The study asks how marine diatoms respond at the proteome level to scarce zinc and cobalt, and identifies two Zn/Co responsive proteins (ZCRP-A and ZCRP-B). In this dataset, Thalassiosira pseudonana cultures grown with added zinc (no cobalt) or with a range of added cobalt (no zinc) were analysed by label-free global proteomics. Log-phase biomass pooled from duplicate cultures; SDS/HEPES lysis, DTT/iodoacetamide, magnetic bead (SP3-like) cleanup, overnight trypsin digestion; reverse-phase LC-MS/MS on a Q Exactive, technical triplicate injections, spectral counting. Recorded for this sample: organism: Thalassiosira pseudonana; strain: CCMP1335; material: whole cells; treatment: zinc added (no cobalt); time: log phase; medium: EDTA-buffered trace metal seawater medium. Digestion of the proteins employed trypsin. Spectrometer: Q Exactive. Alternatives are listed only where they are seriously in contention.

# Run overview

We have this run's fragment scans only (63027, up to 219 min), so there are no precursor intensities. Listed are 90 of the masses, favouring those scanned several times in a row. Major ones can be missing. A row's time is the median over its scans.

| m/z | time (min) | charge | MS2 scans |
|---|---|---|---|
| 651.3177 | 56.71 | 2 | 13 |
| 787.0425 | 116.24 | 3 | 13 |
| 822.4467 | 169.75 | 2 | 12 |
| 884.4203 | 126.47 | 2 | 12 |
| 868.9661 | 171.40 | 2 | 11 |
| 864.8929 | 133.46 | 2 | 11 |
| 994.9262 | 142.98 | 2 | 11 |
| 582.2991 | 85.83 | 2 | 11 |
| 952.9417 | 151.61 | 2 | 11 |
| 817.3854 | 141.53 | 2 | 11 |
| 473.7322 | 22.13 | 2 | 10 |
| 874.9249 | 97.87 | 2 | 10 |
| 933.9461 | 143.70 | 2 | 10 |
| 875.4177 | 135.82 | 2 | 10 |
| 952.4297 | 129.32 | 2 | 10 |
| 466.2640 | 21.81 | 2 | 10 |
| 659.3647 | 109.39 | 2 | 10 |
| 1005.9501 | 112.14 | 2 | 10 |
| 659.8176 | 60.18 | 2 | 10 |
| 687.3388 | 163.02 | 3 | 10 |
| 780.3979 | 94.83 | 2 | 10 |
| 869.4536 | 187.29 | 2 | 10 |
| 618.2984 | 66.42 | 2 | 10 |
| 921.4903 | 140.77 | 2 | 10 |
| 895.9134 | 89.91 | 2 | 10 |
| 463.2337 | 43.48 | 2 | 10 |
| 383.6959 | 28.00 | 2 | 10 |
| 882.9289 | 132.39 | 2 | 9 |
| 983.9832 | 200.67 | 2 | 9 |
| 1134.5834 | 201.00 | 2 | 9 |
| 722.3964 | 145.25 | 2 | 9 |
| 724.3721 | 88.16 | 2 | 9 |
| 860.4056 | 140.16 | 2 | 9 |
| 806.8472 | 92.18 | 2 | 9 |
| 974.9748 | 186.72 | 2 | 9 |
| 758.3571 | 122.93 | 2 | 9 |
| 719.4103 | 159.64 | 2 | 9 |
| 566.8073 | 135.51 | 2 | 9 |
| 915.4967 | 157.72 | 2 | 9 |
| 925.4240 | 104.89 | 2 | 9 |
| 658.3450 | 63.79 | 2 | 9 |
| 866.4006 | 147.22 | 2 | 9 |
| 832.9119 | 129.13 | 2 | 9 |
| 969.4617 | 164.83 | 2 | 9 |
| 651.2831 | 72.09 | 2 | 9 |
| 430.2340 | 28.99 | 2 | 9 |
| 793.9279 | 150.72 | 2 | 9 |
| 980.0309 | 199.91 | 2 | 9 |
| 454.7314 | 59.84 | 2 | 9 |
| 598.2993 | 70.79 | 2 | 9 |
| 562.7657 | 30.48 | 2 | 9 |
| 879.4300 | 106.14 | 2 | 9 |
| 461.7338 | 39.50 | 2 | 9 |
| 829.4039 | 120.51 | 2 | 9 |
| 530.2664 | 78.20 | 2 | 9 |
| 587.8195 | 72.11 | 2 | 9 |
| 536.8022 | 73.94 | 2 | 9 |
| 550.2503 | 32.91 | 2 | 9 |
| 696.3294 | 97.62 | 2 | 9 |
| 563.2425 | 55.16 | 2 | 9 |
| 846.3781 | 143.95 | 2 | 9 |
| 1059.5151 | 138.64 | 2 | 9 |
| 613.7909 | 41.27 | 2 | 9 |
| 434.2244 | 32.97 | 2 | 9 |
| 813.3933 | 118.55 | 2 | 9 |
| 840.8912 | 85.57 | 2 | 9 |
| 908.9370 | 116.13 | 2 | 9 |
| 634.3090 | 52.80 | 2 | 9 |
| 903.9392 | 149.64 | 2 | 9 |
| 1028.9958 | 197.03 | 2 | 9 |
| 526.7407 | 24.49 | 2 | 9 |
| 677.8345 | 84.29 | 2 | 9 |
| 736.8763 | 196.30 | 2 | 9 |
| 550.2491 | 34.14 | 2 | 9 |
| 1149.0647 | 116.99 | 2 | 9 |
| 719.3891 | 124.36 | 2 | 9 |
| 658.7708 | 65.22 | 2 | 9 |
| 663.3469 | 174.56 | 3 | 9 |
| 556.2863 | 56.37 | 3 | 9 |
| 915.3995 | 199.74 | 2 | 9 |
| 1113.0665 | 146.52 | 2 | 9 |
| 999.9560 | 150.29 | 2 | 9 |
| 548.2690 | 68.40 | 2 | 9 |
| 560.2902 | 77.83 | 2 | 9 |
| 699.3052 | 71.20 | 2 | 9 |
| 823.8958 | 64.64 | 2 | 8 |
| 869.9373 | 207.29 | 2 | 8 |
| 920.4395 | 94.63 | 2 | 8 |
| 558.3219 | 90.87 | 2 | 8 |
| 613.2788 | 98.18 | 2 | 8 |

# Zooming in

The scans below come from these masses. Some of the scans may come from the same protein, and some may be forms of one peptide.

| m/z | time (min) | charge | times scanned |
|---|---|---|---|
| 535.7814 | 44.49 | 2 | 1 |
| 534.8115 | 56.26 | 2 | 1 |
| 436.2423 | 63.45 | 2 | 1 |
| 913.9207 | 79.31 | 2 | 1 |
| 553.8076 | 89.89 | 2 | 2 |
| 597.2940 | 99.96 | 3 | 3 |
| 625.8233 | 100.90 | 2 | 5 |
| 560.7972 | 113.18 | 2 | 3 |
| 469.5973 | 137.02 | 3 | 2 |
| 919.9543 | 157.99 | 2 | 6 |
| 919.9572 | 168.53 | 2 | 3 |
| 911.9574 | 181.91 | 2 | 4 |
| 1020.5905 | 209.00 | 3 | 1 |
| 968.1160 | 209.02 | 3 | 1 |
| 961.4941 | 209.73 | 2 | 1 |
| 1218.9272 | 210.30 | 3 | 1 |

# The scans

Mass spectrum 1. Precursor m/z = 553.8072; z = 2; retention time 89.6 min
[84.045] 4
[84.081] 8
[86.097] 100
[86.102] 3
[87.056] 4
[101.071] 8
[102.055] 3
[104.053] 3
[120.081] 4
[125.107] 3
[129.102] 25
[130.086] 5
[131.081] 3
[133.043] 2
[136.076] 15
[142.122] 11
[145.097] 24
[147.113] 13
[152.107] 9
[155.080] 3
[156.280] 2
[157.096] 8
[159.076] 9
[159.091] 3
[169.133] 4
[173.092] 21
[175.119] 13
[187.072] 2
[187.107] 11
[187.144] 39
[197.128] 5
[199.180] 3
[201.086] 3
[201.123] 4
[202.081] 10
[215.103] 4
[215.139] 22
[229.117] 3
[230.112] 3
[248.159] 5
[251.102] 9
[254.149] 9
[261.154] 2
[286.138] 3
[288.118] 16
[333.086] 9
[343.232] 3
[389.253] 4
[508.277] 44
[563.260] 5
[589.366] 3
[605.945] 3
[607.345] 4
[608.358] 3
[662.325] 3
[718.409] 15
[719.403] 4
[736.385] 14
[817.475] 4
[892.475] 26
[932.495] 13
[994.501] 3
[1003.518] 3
Fragment ions: 84.05: imm E-H2O | 84.08: imm K-NH3 | 86.10: imm L/I | 102.06: imm E | 129.10: y(1)-H2O | 130.09: y(1)-NH3 | 131.08: internal-TG-CO | 136.08: imm Y | 147.11: y(1) | 157.10: internal-GV | 159.08: internal-TG | 187.14: a(2) | 197.13: b(2)-H2O | 201.12: internal-VE-CO | 215.14: b(2) | 229.12: internal-VE | 248.16: y(2) | 254.15: b(3)-H2O | 286.14: internal-GVE | 508.28: y(4) | 607.35: y(5) | 736.39: y(6) | 892.48: y(8)
Likeliest peptide: LTGVEVPYTK, probability 99%
Source protein: Uncharacterized protein (THAPSDRAFT_268958, B8C3T7, Thalassiosira pseudonana)

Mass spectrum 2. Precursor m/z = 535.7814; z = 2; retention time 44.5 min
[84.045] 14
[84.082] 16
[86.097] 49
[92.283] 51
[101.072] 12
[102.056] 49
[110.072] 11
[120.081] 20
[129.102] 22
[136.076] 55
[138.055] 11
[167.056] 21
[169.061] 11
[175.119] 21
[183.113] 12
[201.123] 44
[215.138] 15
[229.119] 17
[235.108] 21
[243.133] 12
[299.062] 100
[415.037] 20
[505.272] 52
Fragment ions: none made
Likeliest peptide: no confident match

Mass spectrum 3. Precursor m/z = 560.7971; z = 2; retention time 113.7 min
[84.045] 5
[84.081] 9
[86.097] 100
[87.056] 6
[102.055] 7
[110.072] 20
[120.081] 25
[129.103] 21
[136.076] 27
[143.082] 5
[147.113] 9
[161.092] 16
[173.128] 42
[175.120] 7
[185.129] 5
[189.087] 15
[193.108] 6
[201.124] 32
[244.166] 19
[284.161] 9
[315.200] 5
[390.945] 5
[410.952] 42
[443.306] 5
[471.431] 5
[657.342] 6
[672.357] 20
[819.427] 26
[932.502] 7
Fragment ions: 84.05: imm E-H2O | 84.08: imm K-NH3 | 86.10: imm L/I | 102.06: imm E | 120.08: imm F | 129.10: y(1)-H2O | 147.11: y(1) | 161.09: a(2) | 173.13: internal-SL-CO | 189.09: b(2) | 201.12: internal-SL | 244.17: y(2) | 284.16: b(3)-H2O | 315.20: y(3) | 672.36: y(6) | 819.43: y(7) | 932.50: y(8)
Likeliest peptide: TSLFEVEAPK, probability 99%
Source protein: NADH dehydrogenase (THAPSDRAFT_26002, B8C704, Thalassiosira pseudonana)

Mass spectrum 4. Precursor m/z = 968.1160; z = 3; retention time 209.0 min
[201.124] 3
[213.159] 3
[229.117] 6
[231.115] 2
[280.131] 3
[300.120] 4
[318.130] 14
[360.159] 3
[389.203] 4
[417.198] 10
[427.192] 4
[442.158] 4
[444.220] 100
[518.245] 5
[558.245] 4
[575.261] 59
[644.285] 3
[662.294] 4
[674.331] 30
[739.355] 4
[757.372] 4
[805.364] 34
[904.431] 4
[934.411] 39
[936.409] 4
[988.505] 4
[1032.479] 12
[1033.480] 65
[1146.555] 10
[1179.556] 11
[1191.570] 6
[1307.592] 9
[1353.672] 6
Fragment ions: 201.12: internal-VT | 213.16: internal-IV | 229.12: internal-VE | 231.12: internal-VM | 300.12: b(3)-H2O | 318.13: b(3) | 389.20: a(4) | 417.20: b(4) | 427.19: y(4)-NH3 | 444.22: y(4) | 518.25: b(5) | 575.26: b(6) | 644.29: b(7)-H2O | 662.29: b(7) | 674.33: y(6) | 757.37: b(8)-H2O | 904.43: b(9) | 1032.48: b(10) | 1033.48: b(10) 13C | 1179.56: b(11)
Likeliest peptide: TTDVTGSIEQFTADDGTIVEM[Oxidation]VMPGDR via the M+1 peak, probability 90%
Source protein: Elongation factor Tu, chloroplastic (tufA, A0T100, Thalassiosira pseudonana)

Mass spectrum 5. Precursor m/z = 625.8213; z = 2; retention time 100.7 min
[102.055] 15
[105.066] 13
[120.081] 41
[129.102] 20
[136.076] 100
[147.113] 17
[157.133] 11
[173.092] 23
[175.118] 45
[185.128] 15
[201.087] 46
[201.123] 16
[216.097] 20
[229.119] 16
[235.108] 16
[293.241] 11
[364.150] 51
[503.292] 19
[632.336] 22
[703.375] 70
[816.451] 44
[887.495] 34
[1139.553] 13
Fragment ions: 102.06: imm E | 136.08: imm Y | 157.13: internal-AL-CO | 173.09: a(2) | 175.12: y(1) | 185.13: internal-AL | 201.09: b(2) | 201.12: internal-SL | 235.11: internal-YA | 364.15: b(3) | 503.29: y(4) | 632.34: y(5) | 703.38: y(6) | 816.45: y(7) | 887.50: y(8)
Likeliest peptide: AEYALAESLQR, probability 99%
Source protein: Glutamine--fructose-6-phosphate aminotransferase [isomerizing] (GFA_2, B8CDW8, Thalassiosira pseudonana)

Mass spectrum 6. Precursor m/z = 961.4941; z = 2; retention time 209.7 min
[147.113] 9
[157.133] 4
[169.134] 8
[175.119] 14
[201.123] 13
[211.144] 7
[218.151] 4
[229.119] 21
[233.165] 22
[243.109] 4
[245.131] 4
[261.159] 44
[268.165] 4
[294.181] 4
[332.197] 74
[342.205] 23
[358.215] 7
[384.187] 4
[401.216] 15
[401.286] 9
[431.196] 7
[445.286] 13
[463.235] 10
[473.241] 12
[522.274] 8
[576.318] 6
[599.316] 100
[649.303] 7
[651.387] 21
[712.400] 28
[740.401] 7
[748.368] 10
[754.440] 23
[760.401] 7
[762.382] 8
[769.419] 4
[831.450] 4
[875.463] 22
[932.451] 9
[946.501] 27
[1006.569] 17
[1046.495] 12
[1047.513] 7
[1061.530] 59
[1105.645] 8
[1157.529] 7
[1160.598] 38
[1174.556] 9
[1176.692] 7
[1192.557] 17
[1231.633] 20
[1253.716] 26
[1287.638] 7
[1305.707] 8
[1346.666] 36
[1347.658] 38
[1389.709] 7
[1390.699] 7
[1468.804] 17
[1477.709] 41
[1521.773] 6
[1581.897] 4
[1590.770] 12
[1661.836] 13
Fragment ions: 175.12: y(1) | 211.14: internal-IP | 233.17: a(2) | 245.13: internal-LM | 261.16: b(2) | 332.20: b(3) | 384.19: y(3)-NH3 | 401.22: y(3) | 431.20: internal-ALMD | 445.29: b(4) | 463.24: internal-FALM | 576.32: b(5) | 599.32: y(5) | 712.40: y(6) | 762.38: b(7) | 875.46: y(7) | 946.50: y(8) | 1047.51: b(10) | 1061.53: y(9) | 1160.60: y(10) | 1192.56: b(11)-H2O | 1231.63: y(11) | 1346.67: y(12) | 1347.66: y(12) 13C | 1477.71: y(13) | 1521.77: b(14) | 1590.77: y(14) | 1661.84: y(15)
Likeliest peptide: IFALMDAVDAYIPTPER, probability 99%
Source protein: Elongation factor Tu, chloroplastic (tufA, A0T100, Thalassiosira pseudonana)

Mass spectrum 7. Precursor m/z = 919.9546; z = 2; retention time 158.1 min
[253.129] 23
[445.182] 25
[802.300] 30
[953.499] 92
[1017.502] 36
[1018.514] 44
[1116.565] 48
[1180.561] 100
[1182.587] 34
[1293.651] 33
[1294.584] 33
Fragment ions: 953.50: y(9)-CH4SO | 1017.50: y(9) | 1018.51: b(9) | 1116.57: y(10)-CH4SO | 1180.56: y(10) | 1293.65: y(11)
Likeliest peptide: MTAELIYPVAIEEGM[Oxidation]R, probability 90%
Source protein: Elongation factor Tu, chloroplastic (tufA, A0T100, Thalassiosira pseudonana)

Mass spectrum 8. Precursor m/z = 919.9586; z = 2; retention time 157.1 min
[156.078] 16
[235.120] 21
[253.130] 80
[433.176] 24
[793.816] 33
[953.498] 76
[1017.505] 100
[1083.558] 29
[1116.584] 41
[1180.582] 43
Fragment ions: 433.18: b(4) | 953.50: y(9)-CH4SO | 1017.51: y(9) | 1180.58: y(10)
Likeliest peptide: MTAELIYPVAIEEGM[Oxidation]R, probability 60%
Source protein: Elongation factor Tu, chloroplastic (tufA, A0T100, Thalassiosira pseudonana), if the peptide is right

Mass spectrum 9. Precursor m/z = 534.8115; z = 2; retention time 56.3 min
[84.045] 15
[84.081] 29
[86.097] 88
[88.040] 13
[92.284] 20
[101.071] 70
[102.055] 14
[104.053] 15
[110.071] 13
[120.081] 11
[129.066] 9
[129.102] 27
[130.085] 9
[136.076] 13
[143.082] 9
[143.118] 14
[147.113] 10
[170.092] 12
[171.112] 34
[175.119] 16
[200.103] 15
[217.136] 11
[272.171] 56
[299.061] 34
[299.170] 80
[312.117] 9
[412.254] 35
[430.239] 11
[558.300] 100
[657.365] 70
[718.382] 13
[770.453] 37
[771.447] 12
Fragment ions: 84.05: imm Q-NH3 | 86.10: imm L/I | 101.07: imm Q | 129.07: internal-GA | 143.08: internal-AA | 143.12: a(2) | 171.11: b(2) | 175.12: y(1) | 200.10: internal-AQ | 299.17: b(3) | 412.25: b(4) | 430.24: y(4) | 558.30: y(6) | 657.37: y(7) | 770.45: y(8)
Likeliest peptide: VAQIVGAAPSR, probability 99%
Source protein: NADH dehydrogenase (THAPSDRAFT_26002, B8C704, Thalassiosira pseudonana)

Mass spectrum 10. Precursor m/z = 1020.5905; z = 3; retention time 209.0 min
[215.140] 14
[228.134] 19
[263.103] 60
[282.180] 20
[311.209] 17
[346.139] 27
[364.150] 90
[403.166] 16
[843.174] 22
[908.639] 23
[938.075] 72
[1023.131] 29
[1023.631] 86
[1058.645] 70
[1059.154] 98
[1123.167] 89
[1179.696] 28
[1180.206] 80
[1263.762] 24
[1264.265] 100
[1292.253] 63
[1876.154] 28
Fragment ions: 215.14: internal-TI | 263.10: b(2) | 282.18: internal-PAL | 346.14: b(3)-H2O | 364.15: b(3) | 938.08: y(17)++ | 1023.13: y(19)++ | 1058.65: y(20)++ | 1059.15: y(20)++ 13C | 1123.17: y(21)++ | 1263.76: y(24)++ | 1292.25: y(25)++
Likeliest peptide: FDTIGPALEAGLPATVVVDRPVIQQILVK, probability 90%
Source protein: FAD-binding domain-containing protein (THAPSDRAFT_270370, B8C448, Thalassiosira pseudonana)

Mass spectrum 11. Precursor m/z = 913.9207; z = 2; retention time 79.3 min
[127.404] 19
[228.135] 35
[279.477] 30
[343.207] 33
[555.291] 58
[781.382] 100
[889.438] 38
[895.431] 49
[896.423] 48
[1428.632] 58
Fragment ions: 228.14: b(2) | 343.21: y(3) | 555.29: y(5) | 781.38: y(7) | 895.43: y(8)
Likeliest peptide: NLATC[Carbamidomethyl]SADVNPEPDAPR, probability 90%
Source protein: V-type h-atpase subunit (THAPSDRAFT_262564, B8C360, Thalassiosira pseudonana)

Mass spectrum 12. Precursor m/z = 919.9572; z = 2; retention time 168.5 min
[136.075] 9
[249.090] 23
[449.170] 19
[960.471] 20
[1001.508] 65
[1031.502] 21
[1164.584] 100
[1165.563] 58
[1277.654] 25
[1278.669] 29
Fragment ions: 136.08: imm Y | 249.09: b(2) | 449.17: b(4) | 1001.51: y(9) | 1277.65: y(11)
Likeliest peptide: M[Oxidation]TAELIYPVAIEEGMR, probability 90%
Source protein: Elongation factor Tu, chloroplastic (tufA, A0T100, Thalassiosira pseudonana)

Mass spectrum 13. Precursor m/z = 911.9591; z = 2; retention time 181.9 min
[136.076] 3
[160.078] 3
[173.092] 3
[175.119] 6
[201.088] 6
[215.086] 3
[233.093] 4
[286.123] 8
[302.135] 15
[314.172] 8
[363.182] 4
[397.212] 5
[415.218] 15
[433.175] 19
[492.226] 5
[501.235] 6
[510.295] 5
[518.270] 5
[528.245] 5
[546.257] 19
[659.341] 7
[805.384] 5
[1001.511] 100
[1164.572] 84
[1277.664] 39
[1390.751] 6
Compared with scan 7, this peptide measures about 15.99 Da lighter. Moved by the same mass: that scan's y(9) to 1001.51, y(10) to 1164.57, y(11) to 1277.66.
Fragment ions: 136.08: imm Y | 173.09: internal-TA | 175.12: y(1) | 201.09: internal-AE | 215.09: b(2)-H2O | 233.09: b(2) | 286.12: b(3)-H2O | 302.14: internal-TAE | 314.17: internal-AEL | 363.18: y(3) | 415.22: internal-TAEL | 433.18: b(4) | 492.23: y(4) | 510.30: internal-PVAIE | 528.25: b(5)-H2O | 546.26: b(5) | 659.34: b(6) | 805.38: y(7) | 1001.51: y(9) | 1164.57: y(10) | 1277.66: y(11) | 1390.75: y(12)
Likeliest peptide: MTAELIYPVAIEEGMR, probability 99%
Source protein: Elongation factor Tu, chloroplastic (tufA, A0T100, Thalassiosira pseudonana)

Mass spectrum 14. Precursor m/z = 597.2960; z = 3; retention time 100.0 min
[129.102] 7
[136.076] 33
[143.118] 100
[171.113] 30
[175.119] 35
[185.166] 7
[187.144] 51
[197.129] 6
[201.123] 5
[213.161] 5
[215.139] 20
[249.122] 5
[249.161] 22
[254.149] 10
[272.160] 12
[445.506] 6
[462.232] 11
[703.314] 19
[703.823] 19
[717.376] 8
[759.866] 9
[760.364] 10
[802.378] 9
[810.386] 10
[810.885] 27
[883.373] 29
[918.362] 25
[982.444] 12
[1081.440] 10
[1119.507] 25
Fragment ions: 136.08: imm Y | 143.12: a(2) | 171.11: b(2) | 175.12: y(1) | 187.14: internal-IT-CO | 197.13: internal-IT-H2O | 215.14: internal-IT | 254.15: b(3)-H2O | 272.16: b(3) | 462.23: y(4) | 703.31: y(12)++ | 759.87: y(13)++ | 760.36: y(13)++ 13C | 810.39: y(14)++ | 883.37: y(7) | 982.44: y(8) | 1119.51: y(9)
Likeliest peptide: GITINTAHVEYETADR, probability 99%
Source protein: Elongation factor Tu, chloroplastic (tufA, A0T100, Thalassiosira pseudonana)

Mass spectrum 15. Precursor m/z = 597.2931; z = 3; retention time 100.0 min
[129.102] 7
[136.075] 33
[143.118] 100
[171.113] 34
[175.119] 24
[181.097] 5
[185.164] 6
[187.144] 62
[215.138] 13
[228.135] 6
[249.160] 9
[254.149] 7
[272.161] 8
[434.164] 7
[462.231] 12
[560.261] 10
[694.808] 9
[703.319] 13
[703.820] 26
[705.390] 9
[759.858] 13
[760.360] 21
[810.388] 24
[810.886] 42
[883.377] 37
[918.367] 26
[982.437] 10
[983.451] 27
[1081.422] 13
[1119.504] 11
Same precursor as scan 14 and at about the same time. The peaks in common include scan 14's y(1), y(4), y(7), y(8), y(9), y(12)++, y(13)++ and y(14)++.
Fragment ions: 136.08: imm Y | 143.12: a(2) | 171.11: b(2) | 175.12: y(1) | 181.10: y(3)++ | 187.14: internal-IT-CO | 215.14: internal-IT | 228.14: internal-IN | 254.15: b(3)-H2O | 272.16: b(3) | 462.23: y(4) | 560.26: y(9)++ | 694.81: y(12)-NH3++ | 703.32: y(12)++ | 759.86: y(13)++ | 760.36: y(13)++ 13C | 810.39: y(14)++ | 810.89: y(14)++ 13C | 883.38: y(7) | 982.44: y(8) | 1119.50: y(9)
Likeliest peptide: GITINTAHVEYETADR, probability 99%
Source protein: Elongation factor Tu, chloroplastic (tufA, A0T100, Thalassiosira pseudonana)

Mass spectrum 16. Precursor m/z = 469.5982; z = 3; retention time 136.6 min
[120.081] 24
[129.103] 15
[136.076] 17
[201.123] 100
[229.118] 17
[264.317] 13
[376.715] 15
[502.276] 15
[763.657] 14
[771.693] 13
Fragment ions: 201.12: a(2) | 229.12: b(2) | 376.72: y(6)++ | 502.28: y(4)
Likeliest peptide: DIIDVVHIAQQR, probability 90%
Source protein: Glutamine--fructose-6-phosphate aminotransferase [isomerizing] (GFA_2, B8CDW8, Thalassiosira pseudonana)

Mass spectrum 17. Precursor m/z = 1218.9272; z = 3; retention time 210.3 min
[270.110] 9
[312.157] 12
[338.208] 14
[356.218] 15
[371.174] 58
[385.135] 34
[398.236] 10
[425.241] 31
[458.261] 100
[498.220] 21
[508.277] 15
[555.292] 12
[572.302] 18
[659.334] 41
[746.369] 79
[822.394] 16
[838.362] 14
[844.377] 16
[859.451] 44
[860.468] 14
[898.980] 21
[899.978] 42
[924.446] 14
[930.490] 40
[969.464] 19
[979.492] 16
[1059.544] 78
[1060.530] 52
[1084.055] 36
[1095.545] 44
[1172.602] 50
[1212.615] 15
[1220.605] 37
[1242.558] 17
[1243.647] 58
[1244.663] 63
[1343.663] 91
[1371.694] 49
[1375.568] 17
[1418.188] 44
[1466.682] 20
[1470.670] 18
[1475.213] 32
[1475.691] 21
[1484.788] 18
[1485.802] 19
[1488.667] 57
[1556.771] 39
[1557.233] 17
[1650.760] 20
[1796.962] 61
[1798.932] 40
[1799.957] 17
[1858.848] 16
Fragment ions: 312.16: internal-PDV | 338.21: b(3)-H2O | 356.22: b(3) | 371.17: internal-PIC[Carbamidomethyl] | 425.24: b(4)-H2O | 458.26: y(4) | 572.30: y(5) | 659.33: y(6) | 746.37: y(7) | 822.39: b(7) | 859.45: y(8) | 898.98: y(18)++ | 930.49: y(9) | 969.46: b(8) | 1059.54: y(10) | 1084.06: y(21)++ | 1172.60: y(11) | 1243.65: y(12) | 1343.66: y(26)++ | 1371.69: y(13) | 1375.57: b(12) | 1484.79: y(14) | 1485.80: y(14) 13C | 1488.67: b(13) | 1796.96: y(18) | 1858.85: b(16)
Likeliest peptide: ELLSTYDFPGDDIPIC[Carbamidomethyl]PGSALQAIEALSSNPDVK and a sodium ion in place of a proton (+21.982 Da), position not fixed by the fragments, probability 90%
Source protein: Elongation factor Tu, chloroplastic (tufA, A0T100, Thalassiosira pseudonana)

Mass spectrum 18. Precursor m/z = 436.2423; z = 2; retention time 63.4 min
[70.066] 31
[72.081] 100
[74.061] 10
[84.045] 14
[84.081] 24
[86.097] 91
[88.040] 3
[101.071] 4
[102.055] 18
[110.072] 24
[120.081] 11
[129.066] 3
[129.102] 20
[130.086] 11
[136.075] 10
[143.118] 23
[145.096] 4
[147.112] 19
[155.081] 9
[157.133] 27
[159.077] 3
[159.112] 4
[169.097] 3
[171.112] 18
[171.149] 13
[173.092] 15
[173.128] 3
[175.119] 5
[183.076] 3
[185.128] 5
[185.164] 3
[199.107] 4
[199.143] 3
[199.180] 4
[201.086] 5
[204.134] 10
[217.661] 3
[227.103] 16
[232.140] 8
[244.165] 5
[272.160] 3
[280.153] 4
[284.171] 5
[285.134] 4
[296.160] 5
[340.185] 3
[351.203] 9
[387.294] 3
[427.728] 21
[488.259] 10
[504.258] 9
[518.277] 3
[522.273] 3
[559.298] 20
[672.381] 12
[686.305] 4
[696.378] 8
Fragment ions: none made
Likeliest peptide: no reliable match

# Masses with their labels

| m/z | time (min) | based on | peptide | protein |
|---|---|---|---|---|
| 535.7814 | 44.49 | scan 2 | unknown | - |
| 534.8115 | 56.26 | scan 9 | VAQIVGAAPSR | NADH dehydrogenase (B8C704) |
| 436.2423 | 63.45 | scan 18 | unknown | - |
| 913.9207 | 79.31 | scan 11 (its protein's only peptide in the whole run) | NLATC[Carbamidomethyl]SADVNPEPDAPR | V-type h-atpase subunit (B8C360) (rests on one peptide) |
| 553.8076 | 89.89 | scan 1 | LTGVEVPYTK | Uncharacterized protein (B8C3T7) |
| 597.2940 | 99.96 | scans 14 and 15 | GITINTAHVEYETADR | tufA |
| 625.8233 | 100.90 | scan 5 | AEYALAESLQR | Glutamine--fructose-6-phosphate aminotransferase [isomerizing] (B8CDW8) |
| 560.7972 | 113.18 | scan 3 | TSLFEVEAPK | NADH dehydrogenase (B8C704) |
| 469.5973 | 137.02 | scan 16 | DIIDVVHIAQQR | Glutamine--fructose-6-phosphate aminotransferase [isomerizing] (B8CDW8) |
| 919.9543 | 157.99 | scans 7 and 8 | MTAELIYPVAIEEGM[Oxidation]R | tufA |
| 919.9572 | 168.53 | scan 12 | M[Oxidation]TAELIYPVAIEEGMR | tufA |
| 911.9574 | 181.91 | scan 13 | MTAELIYPVAIEEGMR | tufA |
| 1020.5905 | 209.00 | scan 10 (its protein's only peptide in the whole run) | FDTIGPALEAGLPATVVVDRPVIQQILVK | FAD-binding domain-containing protein (B8C448) (rests on one peptide) |
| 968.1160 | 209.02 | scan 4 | TTDVTGSIEQFTADDGTIVEM[Oxidation]VMPGDR via the M+1 peak | tufA |
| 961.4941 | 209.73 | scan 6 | IFALMDAVDAYIPTPER | tufA |
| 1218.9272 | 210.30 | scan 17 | ELLSTYDFPGDDIPIC[Carbamidomethyl]PGSALQAIEALSSNPDVK with a sodium ion in place of a proton (+21.982 Da); the site is not settled | tufA |

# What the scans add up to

- Scans 3 and 9: 2 peptides of NADH dehydrogenase (THAPSDRAFT_26002, B8C704, Thalassiosira pseudonana). These scans cover residues 94-104 and 230-239 of its 261 residues.
- Scans 4, 6, 7, 12, 13, 14, 15 and 17: 5 peptides of Elongation factor Tu, chloroplastic (tufA, A0T100, Thalassiosira pseudonana). These scans cover residues 60-75, 156-189, 199-215, 345-371 and 374-389 of its 409 residues. Scan 8 may belong here too.
- Scans 5 and 16: 2 peptides of Glutamine--fructose-6-phosphate aminotransferase [isomerizing] (GFA_2, B8CDW8, Thalassiosira pseudonana). These scans cover residues 446-457 and 525-535 of its 705 residues.